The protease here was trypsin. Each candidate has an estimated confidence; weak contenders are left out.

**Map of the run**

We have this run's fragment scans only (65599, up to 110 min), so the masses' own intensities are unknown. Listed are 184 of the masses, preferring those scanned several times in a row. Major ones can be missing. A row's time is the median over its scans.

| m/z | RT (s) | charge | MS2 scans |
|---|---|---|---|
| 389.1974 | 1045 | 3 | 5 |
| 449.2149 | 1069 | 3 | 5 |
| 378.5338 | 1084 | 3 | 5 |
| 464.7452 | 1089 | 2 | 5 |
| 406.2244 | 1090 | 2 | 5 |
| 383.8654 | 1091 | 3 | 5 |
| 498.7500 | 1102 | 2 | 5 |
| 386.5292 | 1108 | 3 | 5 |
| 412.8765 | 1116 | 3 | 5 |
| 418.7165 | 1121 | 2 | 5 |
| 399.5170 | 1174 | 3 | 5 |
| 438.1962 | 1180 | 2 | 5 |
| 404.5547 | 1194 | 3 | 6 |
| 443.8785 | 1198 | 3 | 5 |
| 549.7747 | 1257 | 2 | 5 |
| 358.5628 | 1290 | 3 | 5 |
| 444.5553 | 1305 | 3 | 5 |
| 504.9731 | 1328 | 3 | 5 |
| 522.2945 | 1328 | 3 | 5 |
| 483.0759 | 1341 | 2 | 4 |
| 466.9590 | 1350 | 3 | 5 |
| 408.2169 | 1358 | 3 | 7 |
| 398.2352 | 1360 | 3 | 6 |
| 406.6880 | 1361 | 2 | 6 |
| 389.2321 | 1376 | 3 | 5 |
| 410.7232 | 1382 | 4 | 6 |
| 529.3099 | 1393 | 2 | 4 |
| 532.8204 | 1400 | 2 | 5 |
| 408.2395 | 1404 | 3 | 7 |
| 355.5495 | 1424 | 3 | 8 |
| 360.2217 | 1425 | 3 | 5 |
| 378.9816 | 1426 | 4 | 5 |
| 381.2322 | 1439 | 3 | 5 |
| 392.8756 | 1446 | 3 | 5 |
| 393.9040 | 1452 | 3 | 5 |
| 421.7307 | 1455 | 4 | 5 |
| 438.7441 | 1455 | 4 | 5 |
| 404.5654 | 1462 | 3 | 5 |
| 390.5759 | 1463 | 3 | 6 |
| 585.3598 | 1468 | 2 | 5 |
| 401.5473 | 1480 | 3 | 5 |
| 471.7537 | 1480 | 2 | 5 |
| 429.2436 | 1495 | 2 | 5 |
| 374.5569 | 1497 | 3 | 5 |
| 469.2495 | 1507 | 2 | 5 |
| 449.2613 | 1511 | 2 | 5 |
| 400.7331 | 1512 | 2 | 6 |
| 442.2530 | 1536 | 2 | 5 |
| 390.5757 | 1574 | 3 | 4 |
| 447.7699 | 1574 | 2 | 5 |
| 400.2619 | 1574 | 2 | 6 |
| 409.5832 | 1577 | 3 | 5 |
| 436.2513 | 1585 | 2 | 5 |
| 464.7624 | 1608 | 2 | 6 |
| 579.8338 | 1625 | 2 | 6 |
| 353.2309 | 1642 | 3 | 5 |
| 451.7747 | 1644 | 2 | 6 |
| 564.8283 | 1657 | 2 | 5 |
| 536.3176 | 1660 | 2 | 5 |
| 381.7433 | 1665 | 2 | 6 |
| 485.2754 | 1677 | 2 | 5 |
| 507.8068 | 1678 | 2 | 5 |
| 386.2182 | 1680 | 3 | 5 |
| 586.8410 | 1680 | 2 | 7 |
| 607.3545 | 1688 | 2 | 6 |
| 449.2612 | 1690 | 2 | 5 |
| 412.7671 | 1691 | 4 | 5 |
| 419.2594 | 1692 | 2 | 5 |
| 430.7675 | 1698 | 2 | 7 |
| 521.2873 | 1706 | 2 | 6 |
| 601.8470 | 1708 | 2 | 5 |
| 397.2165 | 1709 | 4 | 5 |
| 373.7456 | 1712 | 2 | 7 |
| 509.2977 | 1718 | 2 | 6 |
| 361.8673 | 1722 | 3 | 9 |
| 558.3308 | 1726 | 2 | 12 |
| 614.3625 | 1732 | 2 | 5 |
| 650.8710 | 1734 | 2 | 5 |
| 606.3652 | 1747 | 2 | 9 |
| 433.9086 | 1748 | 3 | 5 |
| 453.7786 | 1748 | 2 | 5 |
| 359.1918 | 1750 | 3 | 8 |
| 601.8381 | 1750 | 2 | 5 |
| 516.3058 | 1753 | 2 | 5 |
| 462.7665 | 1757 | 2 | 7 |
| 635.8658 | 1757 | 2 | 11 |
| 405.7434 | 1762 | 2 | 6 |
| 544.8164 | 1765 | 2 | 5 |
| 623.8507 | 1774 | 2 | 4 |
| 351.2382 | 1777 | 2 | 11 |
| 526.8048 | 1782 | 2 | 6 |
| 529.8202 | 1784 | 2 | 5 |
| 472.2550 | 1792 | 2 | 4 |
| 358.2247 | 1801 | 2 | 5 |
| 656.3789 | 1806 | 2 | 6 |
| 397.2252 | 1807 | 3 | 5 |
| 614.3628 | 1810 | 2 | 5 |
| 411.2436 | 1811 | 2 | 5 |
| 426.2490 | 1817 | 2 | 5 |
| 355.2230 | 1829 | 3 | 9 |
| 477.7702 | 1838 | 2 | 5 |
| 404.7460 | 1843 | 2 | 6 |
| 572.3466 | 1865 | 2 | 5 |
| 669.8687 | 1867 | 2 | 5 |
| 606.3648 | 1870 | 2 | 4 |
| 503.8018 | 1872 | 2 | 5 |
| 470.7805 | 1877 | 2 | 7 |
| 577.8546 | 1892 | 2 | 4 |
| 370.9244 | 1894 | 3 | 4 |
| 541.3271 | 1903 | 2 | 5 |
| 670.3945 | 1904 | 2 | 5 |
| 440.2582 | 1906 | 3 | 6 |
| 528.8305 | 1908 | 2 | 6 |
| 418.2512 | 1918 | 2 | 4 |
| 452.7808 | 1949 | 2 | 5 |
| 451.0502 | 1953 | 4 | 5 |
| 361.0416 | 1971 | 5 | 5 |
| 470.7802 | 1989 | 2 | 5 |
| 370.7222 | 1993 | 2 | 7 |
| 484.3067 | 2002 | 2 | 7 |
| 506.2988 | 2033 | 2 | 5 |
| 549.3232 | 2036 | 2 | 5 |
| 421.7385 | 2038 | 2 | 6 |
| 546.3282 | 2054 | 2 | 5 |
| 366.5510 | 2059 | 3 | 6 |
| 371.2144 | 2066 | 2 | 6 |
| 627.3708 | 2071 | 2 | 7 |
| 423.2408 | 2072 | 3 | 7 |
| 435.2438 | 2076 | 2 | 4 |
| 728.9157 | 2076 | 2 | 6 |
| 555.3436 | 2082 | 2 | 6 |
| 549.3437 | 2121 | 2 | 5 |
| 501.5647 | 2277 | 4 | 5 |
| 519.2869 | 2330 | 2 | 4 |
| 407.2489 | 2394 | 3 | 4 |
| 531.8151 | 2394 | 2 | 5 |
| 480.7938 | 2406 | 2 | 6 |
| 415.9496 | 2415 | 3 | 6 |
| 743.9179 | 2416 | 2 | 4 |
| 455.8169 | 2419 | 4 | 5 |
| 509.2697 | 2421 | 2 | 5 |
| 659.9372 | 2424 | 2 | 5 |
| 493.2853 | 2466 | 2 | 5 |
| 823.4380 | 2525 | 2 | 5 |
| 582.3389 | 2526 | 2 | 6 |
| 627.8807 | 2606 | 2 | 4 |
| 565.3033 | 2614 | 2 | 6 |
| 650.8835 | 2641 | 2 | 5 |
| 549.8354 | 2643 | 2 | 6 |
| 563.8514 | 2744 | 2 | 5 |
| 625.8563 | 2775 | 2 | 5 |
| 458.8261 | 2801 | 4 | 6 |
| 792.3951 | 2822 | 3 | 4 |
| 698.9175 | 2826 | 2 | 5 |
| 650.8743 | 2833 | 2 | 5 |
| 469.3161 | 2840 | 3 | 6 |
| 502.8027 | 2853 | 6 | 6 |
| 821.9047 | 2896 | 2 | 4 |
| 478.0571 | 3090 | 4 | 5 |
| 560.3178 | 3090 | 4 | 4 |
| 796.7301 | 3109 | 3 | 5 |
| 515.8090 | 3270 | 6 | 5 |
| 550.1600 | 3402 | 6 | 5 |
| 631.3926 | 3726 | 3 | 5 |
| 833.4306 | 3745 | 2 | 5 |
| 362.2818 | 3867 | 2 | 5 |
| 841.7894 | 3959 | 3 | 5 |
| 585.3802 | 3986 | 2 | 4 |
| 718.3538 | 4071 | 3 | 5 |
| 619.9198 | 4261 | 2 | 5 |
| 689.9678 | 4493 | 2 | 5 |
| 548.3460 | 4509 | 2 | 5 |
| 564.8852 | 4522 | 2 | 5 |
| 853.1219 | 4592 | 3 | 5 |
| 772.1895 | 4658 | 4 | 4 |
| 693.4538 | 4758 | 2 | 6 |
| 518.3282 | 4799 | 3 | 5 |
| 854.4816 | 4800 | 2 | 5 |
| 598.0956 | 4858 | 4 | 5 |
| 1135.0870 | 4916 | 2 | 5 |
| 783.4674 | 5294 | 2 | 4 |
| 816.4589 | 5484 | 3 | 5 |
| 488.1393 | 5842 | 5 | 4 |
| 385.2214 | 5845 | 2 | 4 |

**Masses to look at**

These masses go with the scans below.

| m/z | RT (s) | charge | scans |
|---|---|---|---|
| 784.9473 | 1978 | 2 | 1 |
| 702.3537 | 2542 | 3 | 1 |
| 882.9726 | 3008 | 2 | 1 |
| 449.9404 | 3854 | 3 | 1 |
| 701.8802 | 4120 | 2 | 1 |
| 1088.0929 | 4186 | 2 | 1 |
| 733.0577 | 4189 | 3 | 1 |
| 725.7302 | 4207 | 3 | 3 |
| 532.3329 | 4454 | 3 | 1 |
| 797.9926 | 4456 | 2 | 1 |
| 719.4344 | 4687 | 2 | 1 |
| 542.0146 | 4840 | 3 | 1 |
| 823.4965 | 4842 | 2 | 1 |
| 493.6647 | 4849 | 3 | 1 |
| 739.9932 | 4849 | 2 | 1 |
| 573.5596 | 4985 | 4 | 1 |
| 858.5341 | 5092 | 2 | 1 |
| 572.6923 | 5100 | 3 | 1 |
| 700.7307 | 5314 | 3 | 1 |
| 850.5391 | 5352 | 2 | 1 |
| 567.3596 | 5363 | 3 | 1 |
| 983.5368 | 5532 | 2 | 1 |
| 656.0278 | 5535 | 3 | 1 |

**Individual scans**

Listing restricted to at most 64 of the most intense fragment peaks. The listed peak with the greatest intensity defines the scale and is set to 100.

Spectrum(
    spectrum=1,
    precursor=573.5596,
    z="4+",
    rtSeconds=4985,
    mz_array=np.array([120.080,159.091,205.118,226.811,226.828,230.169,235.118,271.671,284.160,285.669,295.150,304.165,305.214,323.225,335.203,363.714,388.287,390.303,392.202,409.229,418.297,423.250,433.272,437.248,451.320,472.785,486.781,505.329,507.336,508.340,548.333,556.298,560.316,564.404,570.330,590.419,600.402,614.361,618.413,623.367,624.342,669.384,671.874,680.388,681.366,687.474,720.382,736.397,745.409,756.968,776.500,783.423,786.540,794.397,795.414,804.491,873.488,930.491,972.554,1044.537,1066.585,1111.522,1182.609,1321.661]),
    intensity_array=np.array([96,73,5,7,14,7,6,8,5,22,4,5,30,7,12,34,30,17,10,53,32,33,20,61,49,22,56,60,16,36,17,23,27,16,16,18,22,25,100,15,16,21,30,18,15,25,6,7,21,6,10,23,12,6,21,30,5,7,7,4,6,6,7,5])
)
Top hit: (tmtpro)-QHVGFVFQNFNLFPHR [99%]
Peak labels: imm(F) (120.080), b5++ (437.248), b6++ (486.781), y3 (409.229), b4++ (363.714), tag ion (305.214), b7++ (560.316), y4 (556.298), y6 (783.423), b2++ (285.669), y5 (669.384), b1 (433.272), b2 (570.330), b8++ (624.342), b9++ (681.366), b3++ (335.203), y3-NH3 (392.202), b6 (972.554), y7 (930.491), internal-VGF (304.165), b5 (873.488), y3++ (205.118), y2-NH3 (295.150), y8 (1044.537)

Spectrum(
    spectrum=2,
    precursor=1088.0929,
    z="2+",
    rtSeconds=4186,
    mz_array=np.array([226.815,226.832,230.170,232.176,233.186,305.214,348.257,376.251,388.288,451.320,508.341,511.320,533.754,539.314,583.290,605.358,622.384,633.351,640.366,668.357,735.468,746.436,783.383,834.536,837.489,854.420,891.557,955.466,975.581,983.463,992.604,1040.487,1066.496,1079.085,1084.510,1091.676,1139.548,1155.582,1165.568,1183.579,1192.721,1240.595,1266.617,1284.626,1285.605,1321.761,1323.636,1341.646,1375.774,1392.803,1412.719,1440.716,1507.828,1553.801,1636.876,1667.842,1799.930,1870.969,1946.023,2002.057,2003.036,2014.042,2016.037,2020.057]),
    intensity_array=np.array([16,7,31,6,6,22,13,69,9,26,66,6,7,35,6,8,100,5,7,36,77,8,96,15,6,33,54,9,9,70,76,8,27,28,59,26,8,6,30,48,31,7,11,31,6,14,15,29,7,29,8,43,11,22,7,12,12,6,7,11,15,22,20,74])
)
Top hit: (tmtpro)-AYEDAETVTGVINGK(tmtpro) [99%]
Peak labels: y3 (622.384), b4 (783.383), y4 (735.468), y7 (992.604), b6 (983.463), b1 (376.251), y2 (508.341), b7 (1084.510), y6 (891.557), b8 (1183.579), b11 (1440.716), b3 (668.357), b2 (539.314), b5 (854.420), y9 (1192.721), b9 (1284.626), b8-H2O (1165.568), b10 (1341.646), y11 (1392.803), prec-H2O++ (1079.085), b7-H2O (1066.496), y1 (451.320), y8 (1091.676), tag ion (305.214), b12 (1553.801), b10-H2O (1323.636), y5 (834.536), y10 (1321.761), a1 (348.257), y14 (1799.930), b13 (1667.842), y12 (1507.828), b9-H2O (1266.617), y7-NH3 (975.581), a6 (955.466), a11 (1412.719), y3-NH3 (605.358), y13 (1636.876), a3 (640.366), y11-NH3 (1375.774), a8 (1155.582), a2 (511.320)

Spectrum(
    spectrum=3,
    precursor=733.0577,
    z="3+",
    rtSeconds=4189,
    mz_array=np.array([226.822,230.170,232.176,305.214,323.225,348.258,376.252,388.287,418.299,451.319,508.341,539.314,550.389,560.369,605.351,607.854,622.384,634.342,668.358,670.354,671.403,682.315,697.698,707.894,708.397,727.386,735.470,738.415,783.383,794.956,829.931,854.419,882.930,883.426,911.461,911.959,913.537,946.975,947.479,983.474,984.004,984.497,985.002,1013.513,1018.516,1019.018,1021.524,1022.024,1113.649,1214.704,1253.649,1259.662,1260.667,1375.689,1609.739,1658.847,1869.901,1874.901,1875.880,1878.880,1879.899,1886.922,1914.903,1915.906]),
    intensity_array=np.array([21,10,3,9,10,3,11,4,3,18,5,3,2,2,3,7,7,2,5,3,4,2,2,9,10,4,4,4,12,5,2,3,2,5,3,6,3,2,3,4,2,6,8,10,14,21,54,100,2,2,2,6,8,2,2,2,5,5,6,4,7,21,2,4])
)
Top hit: unidentified

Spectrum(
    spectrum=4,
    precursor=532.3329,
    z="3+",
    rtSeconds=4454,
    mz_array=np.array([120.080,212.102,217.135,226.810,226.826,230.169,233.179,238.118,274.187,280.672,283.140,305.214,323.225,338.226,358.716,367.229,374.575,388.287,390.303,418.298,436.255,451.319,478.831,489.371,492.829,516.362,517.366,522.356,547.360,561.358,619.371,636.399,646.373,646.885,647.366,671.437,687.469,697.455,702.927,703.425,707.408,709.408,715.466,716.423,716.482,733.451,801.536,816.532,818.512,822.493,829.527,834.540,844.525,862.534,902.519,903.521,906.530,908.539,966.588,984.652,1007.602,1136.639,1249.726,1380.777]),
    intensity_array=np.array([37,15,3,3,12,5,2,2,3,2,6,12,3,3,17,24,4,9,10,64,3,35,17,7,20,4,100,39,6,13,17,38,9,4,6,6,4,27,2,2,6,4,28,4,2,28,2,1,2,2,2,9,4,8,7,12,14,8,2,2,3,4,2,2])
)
Top hit: (tmtpro)-LVPTFPNAK(tmtpro) [99%]
Peak labels: b2 (517.366), b1 (418.298), y2 (522.356), y3 (636.399), imm(F) (120.080), y1 (451.319), y4 (733.451), b4 (715.466), b4-H2O (697.455), y4++ (367.229), y3-NH3 (619.371), y4-NH3++ (358.716), internal-PN (212.102), tag ion (305.214), a1 (390.303), a5 (834.540), b5 (862.534), a2 (489.371), internal-PNA (283.140), a4 (687.469), y4-NH3 (716.423), b5-H2O (844.525)

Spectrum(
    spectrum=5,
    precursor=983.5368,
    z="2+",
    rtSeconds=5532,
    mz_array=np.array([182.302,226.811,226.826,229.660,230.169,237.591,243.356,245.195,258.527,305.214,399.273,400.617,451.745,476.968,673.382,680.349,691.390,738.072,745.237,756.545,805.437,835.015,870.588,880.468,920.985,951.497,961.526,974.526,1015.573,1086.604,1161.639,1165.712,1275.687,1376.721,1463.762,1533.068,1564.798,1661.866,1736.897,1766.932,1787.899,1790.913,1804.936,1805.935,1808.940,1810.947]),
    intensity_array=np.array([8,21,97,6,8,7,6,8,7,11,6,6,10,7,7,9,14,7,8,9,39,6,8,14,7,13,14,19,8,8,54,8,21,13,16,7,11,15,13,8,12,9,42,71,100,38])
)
Top hit: (tmtpro)-PTSTNPIASIFAWTR [99%]
Peak labels: y10 (1161.639), b5 (805.437), y11 (1275.687), prec-H2O++ (974.526), y13 (1463.762), y7 (880.468), b4 (691.390), y12 (1376.721), y8 (951.497), y14 (1564.798), tag ion (305.214), y5 (680.349), b8 (1086.604), b7 (1015.573), b4-H2O (673.382)

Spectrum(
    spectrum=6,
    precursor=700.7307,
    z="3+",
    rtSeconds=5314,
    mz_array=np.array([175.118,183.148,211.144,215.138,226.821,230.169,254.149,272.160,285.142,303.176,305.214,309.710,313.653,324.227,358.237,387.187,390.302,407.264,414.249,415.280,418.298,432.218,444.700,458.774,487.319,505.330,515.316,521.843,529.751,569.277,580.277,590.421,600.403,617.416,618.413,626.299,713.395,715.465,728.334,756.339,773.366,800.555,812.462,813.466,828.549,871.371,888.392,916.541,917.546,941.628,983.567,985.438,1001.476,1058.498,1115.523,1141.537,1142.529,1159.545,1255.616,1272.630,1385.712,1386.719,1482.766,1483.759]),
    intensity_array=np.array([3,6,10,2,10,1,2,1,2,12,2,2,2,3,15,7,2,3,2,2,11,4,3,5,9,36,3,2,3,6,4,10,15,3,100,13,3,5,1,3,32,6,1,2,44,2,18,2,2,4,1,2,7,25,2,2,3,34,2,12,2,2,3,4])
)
Top hit: (tmtpro)-LSIPLITGLDFGHEQR [99%]
Peak labels: b3 (618.413), b5 (828.549), b2 (505.330), y10 (1159.545), y6 (773.366), y9 (1058.498), y7 (888.392), b3-H2O (600.403), y5 (626.299), y11 (1272.630), y2 (303.176), b1 (418.298), internal-IP (211.144), a3 (590.421), b2-H2O (487.319), y6++ (387.187), y8 (1001.476), internal-IP-CO (183.148), a5 (800.555), y4 (569.277), b4 (715.465), y13 isotope (1483.759), b6 (941.628), y10++ (580.277), y3 (432.218), y9++ (529.751), y7++ (444.700), y1 (175.118), y13 (1482.766), y6-NH3 (756.339), internal-IPL (324.227), y10-NH3 (1142.529), y5++ (313.653), y4++ (285.142), y12 isotope (1386.719), internal-IT (215.138), tag ion (305.214), y12 (1385.712), a1 (390.302), y7-NH3 (871.371), internal-ITG-H2O (254.149), y10-H2O (1141.537), internal-ITG (272.160)

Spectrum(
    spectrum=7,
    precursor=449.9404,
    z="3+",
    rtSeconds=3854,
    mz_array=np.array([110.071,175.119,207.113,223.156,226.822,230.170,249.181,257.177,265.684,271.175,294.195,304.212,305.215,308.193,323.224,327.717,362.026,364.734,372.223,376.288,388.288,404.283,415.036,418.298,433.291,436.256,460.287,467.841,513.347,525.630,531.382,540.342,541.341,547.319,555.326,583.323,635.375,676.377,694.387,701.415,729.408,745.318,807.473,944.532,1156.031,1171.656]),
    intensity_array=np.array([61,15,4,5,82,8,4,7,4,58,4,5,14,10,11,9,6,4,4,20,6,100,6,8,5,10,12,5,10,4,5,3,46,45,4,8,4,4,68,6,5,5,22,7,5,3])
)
Top hit: (tmtpro)-VHLFSATLR [99%]
Peak labels: b1 (404.283), y6 (694.387), imm(H) (110.071), b2++ (271.175), b2 (541.341), y5 (547.319), y7 (807.473), a1 (376.288), y1 (175.119), tag ion (305.215), y4 (460.287), a2 (513.347), b3++ (327.717), y8 (944.532), y3-NH3 (372.223), y6-H2O (676.377)

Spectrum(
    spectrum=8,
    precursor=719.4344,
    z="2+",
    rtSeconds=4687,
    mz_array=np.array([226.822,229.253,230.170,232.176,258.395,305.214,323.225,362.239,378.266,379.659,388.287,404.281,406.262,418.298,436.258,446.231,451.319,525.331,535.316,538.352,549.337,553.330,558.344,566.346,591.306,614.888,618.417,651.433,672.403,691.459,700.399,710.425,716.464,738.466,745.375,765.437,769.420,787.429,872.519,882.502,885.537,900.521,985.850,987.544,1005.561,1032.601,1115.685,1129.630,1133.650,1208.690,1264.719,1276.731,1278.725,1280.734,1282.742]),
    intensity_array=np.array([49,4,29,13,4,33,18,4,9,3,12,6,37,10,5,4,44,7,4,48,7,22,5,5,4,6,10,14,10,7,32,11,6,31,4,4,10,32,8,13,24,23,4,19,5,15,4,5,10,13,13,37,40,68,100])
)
Top hit: (tmtpro)-TFFSLSK(tmtpro) [99%]
Peak labels: y2 (538.352), y1 (451.319), b1 (406.262), tag ion (305.214), b4 (787.429), b3 (700.399), y4 (738.466), y5 (885.537), b5 (900.521), b2 (553.330), b6 (987.544), y6 (1032.601), y3 (651.433), b5-H2O (882.502), prec-H2O++ (710.425), a3 (672.403), b4-H2O (769.420), a1 (378.266), a5 (872.519), a2 (525.331), b2-H2O (535.316)

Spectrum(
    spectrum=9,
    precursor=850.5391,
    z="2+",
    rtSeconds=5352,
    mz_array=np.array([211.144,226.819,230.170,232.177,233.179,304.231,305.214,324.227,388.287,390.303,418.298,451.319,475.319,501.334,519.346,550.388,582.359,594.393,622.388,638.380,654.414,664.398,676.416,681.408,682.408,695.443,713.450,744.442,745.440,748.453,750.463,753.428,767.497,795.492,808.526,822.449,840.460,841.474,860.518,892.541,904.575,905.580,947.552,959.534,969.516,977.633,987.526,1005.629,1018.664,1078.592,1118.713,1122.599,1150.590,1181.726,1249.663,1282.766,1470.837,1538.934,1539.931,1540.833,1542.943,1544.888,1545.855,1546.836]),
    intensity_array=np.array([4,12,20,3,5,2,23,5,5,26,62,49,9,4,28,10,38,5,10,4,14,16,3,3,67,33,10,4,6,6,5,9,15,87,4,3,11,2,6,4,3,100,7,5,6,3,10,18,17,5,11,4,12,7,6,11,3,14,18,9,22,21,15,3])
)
Top hit: (tmtpro)-ITYLPIIMK(tmtpro) [99%]
Peak labels: y5 (905.580), b4 (795.492), b3 (682.408), b1 (418.298), y1 (451.319), y2 (582.359), y3 (695.443), b2 (519.346), a1 (390.303), tag ion (305.214), b6 (1005.629), y6 (1018.664), b3-H2O (664.398), a4 (767.497), a3 (654.414), y8 (1282.766), b7 (1118.713), y7 (1181.726), internal-LPI (324.227), b5 (892.541), b2-H2O (501.334), internal-LP (211.144), y4 (808.526), a6 (977.633)
Probable second peptide in the scan: (tmtpro)-LGFMSFYVK(tmtpro), charge 2, m/z 850.49; its peaks: b2 (475.319), y2 (550.388), b3 (622.388), y3 (713.450), b4 (753.428), b5 (840.460), y4 (860.518), y5 (947.552), b6 (987.526), y6 (1078.592), b7 (1150.590), b8 (1249.663)

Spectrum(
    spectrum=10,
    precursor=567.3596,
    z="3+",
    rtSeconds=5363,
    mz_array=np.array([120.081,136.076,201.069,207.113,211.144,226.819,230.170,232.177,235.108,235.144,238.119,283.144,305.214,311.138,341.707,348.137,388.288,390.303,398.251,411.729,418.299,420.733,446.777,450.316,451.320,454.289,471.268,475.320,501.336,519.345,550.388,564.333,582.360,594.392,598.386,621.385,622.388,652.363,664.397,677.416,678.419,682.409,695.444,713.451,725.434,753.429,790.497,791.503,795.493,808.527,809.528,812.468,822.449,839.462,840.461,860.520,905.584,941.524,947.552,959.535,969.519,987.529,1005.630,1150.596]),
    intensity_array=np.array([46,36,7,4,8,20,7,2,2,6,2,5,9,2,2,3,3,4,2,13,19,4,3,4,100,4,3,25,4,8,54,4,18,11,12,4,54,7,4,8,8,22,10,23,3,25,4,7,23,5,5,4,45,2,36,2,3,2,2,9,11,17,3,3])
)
The same neutral mass as scan 9, in a different charge state and at about the same time. The peaks in common include scan 9's b3, b4, b6, y1, y2, y3, y4 and y5.
Top hit: (tmtpro)-ITYLPIIMK(tmtpro) [99%]
Peak labels: y1 (451.320), imm(Y) (136.076), b4 (795.493), b3 (682.409), b1 (418.299), y2 (582.360), y3 (695.444), tag ion (305.214), b2 (519.345), y3-NH3 (678.419), y4-NH3 (791.503), y4 (808.527), b3-H2O (664.397), a1 (390.303), b2-H2O (501.336), b6 (1005.630), y5 (905.584)

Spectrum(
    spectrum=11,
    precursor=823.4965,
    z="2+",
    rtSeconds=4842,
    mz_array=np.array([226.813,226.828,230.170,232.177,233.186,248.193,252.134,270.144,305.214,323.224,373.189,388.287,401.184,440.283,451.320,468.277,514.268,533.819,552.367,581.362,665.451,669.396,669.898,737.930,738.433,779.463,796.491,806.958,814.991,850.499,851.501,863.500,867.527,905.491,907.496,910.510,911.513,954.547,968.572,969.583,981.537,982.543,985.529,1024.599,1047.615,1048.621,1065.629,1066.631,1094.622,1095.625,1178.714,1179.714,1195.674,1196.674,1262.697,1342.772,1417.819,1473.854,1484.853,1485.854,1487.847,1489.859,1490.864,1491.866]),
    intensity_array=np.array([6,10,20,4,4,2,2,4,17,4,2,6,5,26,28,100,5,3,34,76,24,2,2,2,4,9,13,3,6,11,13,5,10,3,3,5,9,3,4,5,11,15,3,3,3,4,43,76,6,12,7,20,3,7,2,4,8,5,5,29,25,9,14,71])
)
Top hit: (tmtpro)-YLPTAMLTK(tmtpro) [99%]
Peak labels: b1 (468.277), b2 (581.362), a7 (1066.631), y7 (1065.629), y2 (552.367), y1 (451.320), a1 (440.283), y3 (665.451), tag ion (305.214), y4 (796.491), b6 (981.537), b5 (850.499), y5 (867.527), b4 (779.463), y8 (1178.714), b7 (1094.622), internal-PTAML (514.268), internal-PTAM (401.184), y6 isotope (969.583), y6 (968.572), internal-PTA (270.144), y7-H2O (1047.615), b8 (1195.674), internal-PTA-H2O (252.134)

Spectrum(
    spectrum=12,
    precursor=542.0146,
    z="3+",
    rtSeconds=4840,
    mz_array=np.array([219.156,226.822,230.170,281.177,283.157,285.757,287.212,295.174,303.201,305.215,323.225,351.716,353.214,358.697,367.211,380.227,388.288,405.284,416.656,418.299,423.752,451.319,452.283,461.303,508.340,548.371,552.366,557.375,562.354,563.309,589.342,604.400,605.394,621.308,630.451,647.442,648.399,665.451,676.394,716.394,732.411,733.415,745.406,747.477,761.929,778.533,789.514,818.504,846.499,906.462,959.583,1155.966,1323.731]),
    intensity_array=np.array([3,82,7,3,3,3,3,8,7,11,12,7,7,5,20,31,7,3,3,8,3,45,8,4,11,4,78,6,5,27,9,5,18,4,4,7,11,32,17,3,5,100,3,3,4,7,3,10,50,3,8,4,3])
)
Top hit: (tmtpro)-SNGIGLLLTK(tmtpro) [99%]
Peak labels: b5 (733.415), y2 (552.366), b6 (846.499), y1 (451.319), y3 (665.451), b3 (563.309), b4 (676.394), tag ion (305.215), a4 (648.399), a6 (818.504), b7 (959.583), y4 (778.533), y3-H2O (647.442), b5-NH3 (716.394)

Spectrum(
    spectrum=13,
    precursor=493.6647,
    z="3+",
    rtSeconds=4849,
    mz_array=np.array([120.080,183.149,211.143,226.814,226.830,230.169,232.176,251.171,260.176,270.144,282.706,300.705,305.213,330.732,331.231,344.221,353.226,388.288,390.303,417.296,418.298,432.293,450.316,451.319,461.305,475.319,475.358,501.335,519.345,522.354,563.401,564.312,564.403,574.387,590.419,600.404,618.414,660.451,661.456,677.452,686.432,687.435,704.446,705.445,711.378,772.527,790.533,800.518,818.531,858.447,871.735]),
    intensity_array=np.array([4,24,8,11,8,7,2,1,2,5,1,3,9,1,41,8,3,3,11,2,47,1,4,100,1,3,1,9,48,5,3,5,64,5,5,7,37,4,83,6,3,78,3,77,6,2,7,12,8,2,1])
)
Top hit: (tmtpro)-ITVSIPLK(tmtpro) [99%]
Peak labels: y1 (451.319), y3 (661.456), b4-H2O (687.435), b4 (705.445), y2 (564.403), b2 (519.345), b1 (418.298), y3++ (331.231), b3 (618.414), internal-IP-CO (183.149), b5-H2O (800.518), a1 (390.303), tag ion (305.213), b2-H2O (501.335), internal-IP (211.143), b5 (818.531), b3-H2O (600.404), a5 (790.533), a4 (677.452), a3 (590.419), y2++ (282.706)

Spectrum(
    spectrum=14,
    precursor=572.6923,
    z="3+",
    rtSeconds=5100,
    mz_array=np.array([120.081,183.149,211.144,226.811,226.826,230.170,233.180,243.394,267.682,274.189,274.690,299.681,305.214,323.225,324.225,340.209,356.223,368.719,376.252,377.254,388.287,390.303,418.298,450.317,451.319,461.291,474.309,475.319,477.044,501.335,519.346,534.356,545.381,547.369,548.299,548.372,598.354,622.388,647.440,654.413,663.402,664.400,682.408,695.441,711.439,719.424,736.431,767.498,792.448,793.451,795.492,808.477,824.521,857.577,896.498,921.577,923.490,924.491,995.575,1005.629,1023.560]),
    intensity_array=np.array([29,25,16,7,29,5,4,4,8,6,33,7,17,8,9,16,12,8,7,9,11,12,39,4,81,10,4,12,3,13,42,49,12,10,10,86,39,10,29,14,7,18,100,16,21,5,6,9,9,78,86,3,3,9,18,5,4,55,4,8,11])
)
Relative to scan 9, the neutral mass is about 15.99 Da heavier. The peaks in common include scan 9's b1, b2, b3, b4, b6 and y1. Shifted by that mass: scan 9's y2 to 598.354, y3 to 711.439, y4 to 824.521, y5 to 921.577.
Top hit: (tmtpro)-ITYLPIIM(ox)K(tmtpro) [99%]
Peak labels: b3 (682.408), b4 (795.492), y1 (451.319), y2-CH4SO (534.356), b2 (519.346), b1 (418.298), y2 (598.354), y3-CH4SO (647.440), internal-LP-CO (183.149), y3 (711.439), b3-H2O (664.400), tag ion (305.214), internal-LP (211.144), a3 (654.413), b2-H2O (501.335), y3++ (356.223), a1 (390.303), y5++ (461.291), a4 (767.498), y5-CH4SO (857.577), y3-CH4SO++ (324.225), b6 (1005.629), y2-CH4SO++ (267.682), y2++ (299.681), y5 (921.577), y4 (824.521)
Probable second peptide in the scan: (tmtpro)-LGFGGGMVFPK(tmtpro), charge 3, m/z 573.34; its peaks: b2 (475.319), y2 (548.372), b3 (622.388), y3 (695.441), b5 (736.431), b6 (793.451), b7 (924.491), b8 (1023.560)

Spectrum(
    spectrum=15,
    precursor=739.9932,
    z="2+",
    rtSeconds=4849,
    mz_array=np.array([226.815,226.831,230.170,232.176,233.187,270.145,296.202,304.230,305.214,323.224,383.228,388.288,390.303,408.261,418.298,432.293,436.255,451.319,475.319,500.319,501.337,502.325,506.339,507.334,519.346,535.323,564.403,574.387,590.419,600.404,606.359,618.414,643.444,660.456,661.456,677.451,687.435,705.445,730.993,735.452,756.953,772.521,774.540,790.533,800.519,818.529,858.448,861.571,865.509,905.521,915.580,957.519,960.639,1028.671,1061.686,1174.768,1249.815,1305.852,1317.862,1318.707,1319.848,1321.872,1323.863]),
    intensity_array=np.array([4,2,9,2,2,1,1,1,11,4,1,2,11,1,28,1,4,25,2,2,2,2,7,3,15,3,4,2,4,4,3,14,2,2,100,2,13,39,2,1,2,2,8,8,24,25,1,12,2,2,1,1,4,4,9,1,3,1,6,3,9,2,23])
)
Same neutral mass as scan 13, at another charge and at about the same time. Shared peaks include scan 13's b1, b2, b3, b4, b5, y1, y2 and y3.
Top hit: (tmtpro)-ITVSIPLK(tmtpro) [99%]
Peak labels: y3 (661.456), b4 (705.445), b1 (418.298), y1 (451.319), b5 (818.529), b5-H2O (800.519), b2 (519.346), b3 (618.414), b4-H2O (687.435), y5 (861.571), tag ion (305.214), a1 (390.303), y7 (1061.686), a5 (790.533), y4 (774.540), b3-H2O (600.404), a3 (590.419), y6 (960.639), y2 (564.403), b7 (1028.671), b2-H2O (501.337), prec-H2O++ (730.993), a4 (677.451), y3-H2O (643.444), b6 (915.580)

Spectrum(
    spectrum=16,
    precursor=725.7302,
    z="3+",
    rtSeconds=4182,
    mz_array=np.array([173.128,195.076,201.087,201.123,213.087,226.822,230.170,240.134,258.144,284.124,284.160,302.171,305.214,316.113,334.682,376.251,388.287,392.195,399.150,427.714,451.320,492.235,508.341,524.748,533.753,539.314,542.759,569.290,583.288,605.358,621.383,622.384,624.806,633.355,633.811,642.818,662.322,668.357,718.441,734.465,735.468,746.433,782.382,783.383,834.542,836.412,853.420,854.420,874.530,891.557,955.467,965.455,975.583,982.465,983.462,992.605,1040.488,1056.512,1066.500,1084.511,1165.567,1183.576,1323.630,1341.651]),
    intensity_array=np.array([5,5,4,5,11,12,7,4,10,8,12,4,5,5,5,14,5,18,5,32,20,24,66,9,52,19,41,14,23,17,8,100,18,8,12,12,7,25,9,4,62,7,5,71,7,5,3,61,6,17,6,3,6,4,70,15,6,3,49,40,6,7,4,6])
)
The same neutral mass as scan 2, in a different charge state and at about the same time. The peaks in common include scan 2's b10, y1, y2, y3, y4, y5, y6 and y7.
Top hit: (tmtpro)-AYEDAETVTGVINGK(tmtpro) [99%]
Peak labels: y3 (622.384), b4 (783.383), b6 (983.462), y2 (508.341), y4 (735.468), b5 (854.420), b7-H2O (1066.500), b7 (1084.511), b3 (668.357), y1 (451.320), b2 (539.314), y6 (891.557), y3-NH3 (605.358), y7 (992.605), b1 (376.251), internal-TVT-H2O (284.160), internal-VTG (258.144), y4-NH3 (718.441), y5 (834.542), b8 (1183.576), b8-H2O (1165.567), b10 (1341.651), a6 (955.467), y7-NH3 (975.583), y6-NH3 (874.530), internal-TV-CO (173.128), tag ion (305.214), internal-TV (201.123), b5-H2O (836.412), internal-EDA (316.113), b10-H2O (1323.630), internal-AE (201.087), internal-VTG-H2O (240.134), internal-TVT (302.171), b6-H2O (965.455), a7 (1056.512)

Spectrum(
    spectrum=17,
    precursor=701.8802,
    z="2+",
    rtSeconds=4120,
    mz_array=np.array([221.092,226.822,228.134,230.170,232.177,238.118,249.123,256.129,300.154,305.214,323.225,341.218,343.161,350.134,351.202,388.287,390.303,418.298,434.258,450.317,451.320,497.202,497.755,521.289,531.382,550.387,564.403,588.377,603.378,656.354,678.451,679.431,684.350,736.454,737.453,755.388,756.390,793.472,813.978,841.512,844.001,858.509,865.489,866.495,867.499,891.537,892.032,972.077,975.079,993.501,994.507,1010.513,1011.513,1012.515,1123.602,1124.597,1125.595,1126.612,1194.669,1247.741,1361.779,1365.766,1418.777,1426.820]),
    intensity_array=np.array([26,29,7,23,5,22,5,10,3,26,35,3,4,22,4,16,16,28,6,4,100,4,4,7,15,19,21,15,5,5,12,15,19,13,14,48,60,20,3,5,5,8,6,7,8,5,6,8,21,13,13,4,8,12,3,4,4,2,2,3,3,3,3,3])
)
Top hit: GYEFINDIK(tmtpro) [99%]
Peak labels: y1 (451.320), b2 (221.092), tag ion (305.214), b3 (350.134), y2 (564.403), y4 (793.472), y3 (679.431), internal-IND (343.161), b4 (497.202)

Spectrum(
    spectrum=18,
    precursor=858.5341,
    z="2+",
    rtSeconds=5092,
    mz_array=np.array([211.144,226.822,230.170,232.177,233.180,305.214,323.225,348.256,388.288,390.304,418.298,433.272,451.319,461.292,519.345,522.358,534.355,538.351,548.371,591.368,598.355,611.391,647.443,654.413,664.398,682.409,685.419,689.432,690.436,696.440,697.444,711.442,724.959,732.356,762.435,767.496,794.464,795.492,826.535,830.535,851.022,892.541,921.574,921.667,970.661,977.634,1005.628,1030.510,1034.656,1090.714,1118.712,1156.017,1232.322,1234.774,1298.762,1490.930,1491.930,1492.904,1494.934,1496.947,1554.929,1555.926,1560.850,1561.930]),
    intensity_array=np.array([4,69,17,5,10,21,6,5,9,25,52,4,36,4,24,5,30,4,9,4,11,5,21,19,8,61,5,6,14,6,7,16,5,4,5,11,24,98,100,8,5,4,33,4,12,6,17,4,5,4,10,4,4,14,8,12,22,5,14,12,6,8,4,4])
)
The same neutral mass as scan 14, at another charge and at about the same time. Recurring here: that scan's b3, b4, b6, y1, y2, y3, y5 and y5++.
Top hit: (tmtpro)-ITYLPIIM(ox)K(tmtpro) [99%]
Peak labels: prec-CH4SO++ (826.535), b4 (795.492), b3 (682.409), b1 (418.298), y1 (451.319), y5 (921.574), y2-CH4SO (534.355), a1 (390.304), b2 (519.345), y3-CH4SO (647.443), tag ion (305.214), a3 (654.413), b6 (1005.628), y3 (711.442), y8-CH4SO (1234.774), y6-CH4SO (970.661), y2 (598.355), a4 (767.496), b7 (1118.712), y8 (1298.762), b3-H2O (664.398), a6 (977.634), y6 (1034.656), internal-LP (211.144), a7 (1090.714), b5 (892.541), y5++ (461.292)

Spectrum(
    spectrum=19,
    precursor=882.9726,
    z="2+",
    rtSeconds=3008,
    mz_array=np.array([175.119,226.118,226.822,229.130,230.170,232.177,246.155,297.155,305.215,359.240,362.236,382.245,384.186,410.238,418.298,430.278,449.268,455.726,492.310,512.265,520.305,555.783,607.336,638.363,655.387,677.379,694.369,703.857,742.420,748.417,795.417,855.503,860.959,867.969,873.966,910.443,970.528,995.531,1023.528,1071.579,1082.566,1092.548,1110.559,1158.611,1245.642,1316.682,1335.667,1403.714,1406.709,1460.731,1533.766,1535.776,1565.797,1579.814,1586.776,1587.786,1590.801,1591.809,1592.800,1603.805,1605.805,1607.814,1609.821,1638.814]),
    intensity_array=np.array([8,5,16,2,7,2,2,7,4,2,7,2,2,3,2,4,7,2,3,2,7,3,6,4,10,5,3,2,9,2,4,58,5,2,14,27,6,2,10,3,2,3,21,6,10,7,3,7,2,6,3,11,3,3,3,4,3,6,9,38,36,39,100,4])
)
Top hit: (tmtpro)-GSASSTDLSPQAIAR [99%]
Peak labels: y8 (855.503), b7 (910.443), b9 (1110.559), prec-H2O++ (873.966), y6 (655.387), y12 (1245.642), b8 (1023.528), y7 (742.420), y1 (175.119), b3 (520.305), y13 (1316.682), b1 (362.236), y14 (1403.714), internal-PQA (297.155), b2 (449.268), y11 (1158.611), y9 (970.528), b4 (607.336), internal-PQ (226.118), tag ion (305.215), y6-NH3 (638.363), b6 (795.417), y4 (430.278), y10 (1071.579), b9-H2O (1092.548), b5 (694.369), internal-PQAI (410.238), b11 (1335.667), a3 (492.310), y2 (246.155), b12 (1406.709), internal-SPQA (384.186), y3 (359.240), a9 (1082.566), y2-NH3 (229.130), a8 (995.531)

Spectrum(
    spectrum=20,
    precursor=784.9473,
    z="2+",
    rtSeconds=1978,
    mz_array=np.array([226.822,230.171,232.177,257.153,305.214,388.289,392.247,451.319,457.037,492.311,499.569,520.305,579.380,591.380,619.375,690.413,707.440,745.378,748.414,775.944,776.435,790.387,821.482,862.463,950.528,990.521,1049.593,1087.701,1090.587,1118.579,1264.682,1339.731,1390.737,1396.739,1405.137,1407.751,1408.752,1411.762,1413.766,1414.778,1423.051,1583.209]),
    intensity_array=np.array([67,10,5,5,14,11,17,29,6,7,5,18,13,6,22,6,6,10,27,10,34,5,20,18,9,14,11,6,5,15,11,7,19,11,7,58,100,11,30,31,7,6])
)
Top hit: (tmtpro)-SQVENQQK(tmtpro) [99%]
Peak labels: prec-NH3++ (776.435), y1 (451.319), b4 (748.414), b3 (619.375), y4 (821.482), b2 (520.305), b5 (862.463), b1 (392.247), b7 (1118.579), tag ion (305.214), b6 (990.521), y2 (579.380), y6 (1049.593), prec-H2O++ (775.944), y5 (950.528), a2 (492.311), y3-NH3 (690.413), a3 (591.380), y3 (707.440), a7 (1090.587)

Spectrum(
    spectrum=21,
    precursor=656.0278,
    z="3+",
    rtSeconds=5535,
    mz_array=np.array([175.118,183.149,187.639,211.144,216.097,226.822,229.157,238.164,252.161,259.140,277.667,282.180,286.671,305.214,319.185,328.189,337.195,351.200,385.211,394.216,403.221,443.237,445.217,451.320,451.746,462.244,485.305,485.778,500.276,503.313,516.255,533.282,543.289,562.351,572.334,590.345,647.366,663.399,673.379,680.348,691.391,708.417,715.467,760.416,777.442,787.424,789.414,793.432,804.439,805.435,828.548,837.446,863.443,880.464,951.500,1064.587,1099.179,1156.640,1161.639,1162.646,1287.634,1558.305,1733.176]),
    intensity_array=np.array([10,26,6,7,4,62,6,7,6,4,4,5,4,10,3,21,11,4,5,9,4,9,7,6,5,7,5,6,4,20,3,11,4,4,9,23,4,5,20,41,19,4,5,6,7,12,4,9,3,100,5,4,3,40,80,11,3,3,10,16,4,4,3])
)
Same neutral mass as scan 5, in a different charge state and at about the same time. Recurring here: that scan's b4, b5, y5, y7, y8 and y10.
Top hit: (tmtpro)-PTSTNPIASIFAWTR [99%]
Peak labels: b5 (805.435), y8 (951.500), y5 (680.348), y7 (880.464), internal-PI-CO (183.149), b3 (590.345), b4-H2O (673.379), b2 (503.313), b4 (691.391), b5-H2O (787.424), y9 (1064.587), y4 (533.282), y1 (175.118), y10 (1161.639), tag ion (305.214), b3-H2O (572.334), y6 (793.432), y3-NH3 (445.217), y3 (462.244), internal-PI (211.144), a5 (777.442), b2-H2O (485.305), internal-PIA (282.180), a4 (663.399), a3 (562.351), y2-NH3 (259.140), internal-TN (216.097), y4-NH3 (516.255), y7-NH3 (863.443)

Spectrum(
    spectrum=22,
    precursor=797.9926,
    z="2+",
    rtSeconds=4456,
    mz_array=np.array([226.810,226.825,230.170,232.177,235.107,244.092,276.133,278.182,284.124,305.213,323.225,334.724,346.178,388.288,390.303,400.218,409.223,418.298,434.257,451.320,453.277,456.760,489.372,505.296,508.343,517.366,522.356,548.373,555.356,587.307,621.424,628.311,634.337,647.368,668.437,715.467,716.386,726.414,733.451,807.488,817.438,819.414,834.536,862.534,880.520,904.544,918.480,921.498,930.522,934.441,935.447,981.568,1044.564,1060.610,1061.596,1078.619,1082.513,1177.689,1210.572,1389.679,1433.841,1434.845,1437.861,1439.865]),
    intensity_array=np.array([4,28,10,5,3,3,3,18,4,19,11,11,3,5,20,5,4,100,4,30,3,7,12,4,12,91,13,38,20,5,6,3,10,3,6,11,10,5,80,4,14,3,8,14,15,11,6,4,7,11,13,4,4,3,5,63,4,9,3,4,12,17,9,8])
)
The same neutral mass as scan 4, in a different charge state and at about the same time. Shared peaks include scan 4's b1, b2, b4, b5, y1, y2 and y4.
Top hit: (tmtpro)-LVPTFPNAK(tmtpro) [99%]
Peak labels: b1 (418.298), b2 (517.366), y4 (733.451), y7 (1078.619), y1 (451.320), a1 (390.303), tag ion (305.213), y5 (880.520), b5 (862.534), y2 (522.356), a2 (489.372), b4 (715.467), y8 (1177.689), a5 (834.536), y7-NH3 (1061.596), y6 (981.568), internal-PTFPNA (628.311), y7-H2O (1060.610), internal-PTF (346.178)
Probable second peptide in the scan: (tmtpro)-EAEGQDFQLYPGELGK(tmtpro), charge 3, m/z 797.09; its peaks: b2 (505.296), y2 (508.343), y3 (621.424), b3 (634.337), y5 (807.488), b5 (819.414), y6 (904.544), b6 (934.441)

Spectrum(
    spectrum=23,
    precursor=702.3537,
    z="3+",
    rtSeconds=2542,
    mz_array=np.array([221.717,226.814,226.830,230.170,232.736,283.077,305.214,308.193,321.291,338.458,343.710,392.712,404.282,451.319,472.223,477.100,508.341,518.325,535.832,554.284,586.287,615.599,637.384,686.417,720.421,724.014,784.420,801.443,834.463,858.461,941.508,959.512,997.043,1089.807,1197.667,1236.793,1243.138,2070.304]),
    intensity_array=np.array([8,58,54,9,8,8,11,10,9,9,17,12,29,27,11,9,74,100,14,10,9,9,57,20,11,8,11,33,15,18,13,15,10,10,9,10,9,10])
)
Top hit: (tmtpro)-VNPADGTM(ox)TNM(ox)EGK(tmtpro) [99%]
Peak labels: b2 (518.325), y2 (508.341), y3 (637.384), b5 (801.443), b1 (404.282), y1 (451.319), b4 (686.417), b6 (858.461), b7 (959.512), y5-CH4SO (834.463), b7-H2O (941.508), y4++ (392.712), y4-CH4SO (720.421), y4 (784.420), tag ion (305.214)

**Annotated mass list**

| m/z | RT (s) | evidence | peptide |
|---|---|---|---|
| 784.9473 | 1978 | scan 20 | (tmtpro)-SQVENQQK(tmtpro) |
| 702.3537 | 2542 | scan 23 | (tmtpro)-VNPADGTM(ox)TNM(ox)EGK(tmtpro) |
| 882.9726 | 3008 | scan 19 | (tmtpro)-GSASSTDLSPQAIAR |
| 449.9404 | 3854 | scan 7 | (tmtpro)-VHLFSATLR |
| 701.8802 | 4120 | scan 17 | GYEFINDIK(tmtpro) |
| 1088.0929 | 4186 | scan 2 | (tmtpro)-AYEDAETVTGVINGK(tmtpro) |
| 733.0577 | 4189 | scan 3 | unassigned |
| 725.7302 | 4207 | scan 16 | (tmtpro)-AYEDAETVTGVINGK(tmtpro) |
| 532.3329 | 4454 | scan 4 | (tmtpro)-LVPTFPNAK(tmtpro) |
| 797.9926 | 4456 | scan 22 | (tmtpro)-LVPTFPNAK(tmtpro) |
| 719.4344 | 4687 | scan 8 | (tmtpro)-TFFSLSK(tmtpro) |
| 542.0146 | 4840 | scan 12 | (tmtpro)-SNGIGLLLTK(tmtpro) |
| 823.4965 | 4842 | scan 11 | (tmtpro)-YLPTAMLTK(tmtpro) |
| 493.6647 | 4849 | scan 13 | (tmtpro)-ITVSIPLK(tmtpro) |
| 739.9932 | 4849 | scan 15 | (tmtpro)-ITVSIPLK(tmtpro) |
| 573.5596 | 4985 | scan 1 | (tmtpro)-QHVGFVFQNFNLFPHR |
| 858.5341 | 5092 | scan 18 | (tmtpro)-ITYLPIIM(ox)K(tmtpro) |
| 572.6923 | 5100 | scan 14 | (tmtpro)-ITYLPIIM(ox)K(tmtpro) |
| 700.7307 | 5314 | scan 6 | (tmtpro)-LSIPLITGLDFGHEQR |
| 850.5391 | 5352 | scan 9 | (tmtpro)-ITYLPIIMK(tmtpro) |
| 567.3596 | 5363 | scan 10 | (tmtpro)-ITYLPIIMK(tmtpro) |
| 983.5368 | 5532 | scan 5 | (tmtpro)-PTSTNPIASIFAWTR |
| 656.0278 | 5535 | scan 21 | (tmtpro)-PTSTNPIASIFAWTR |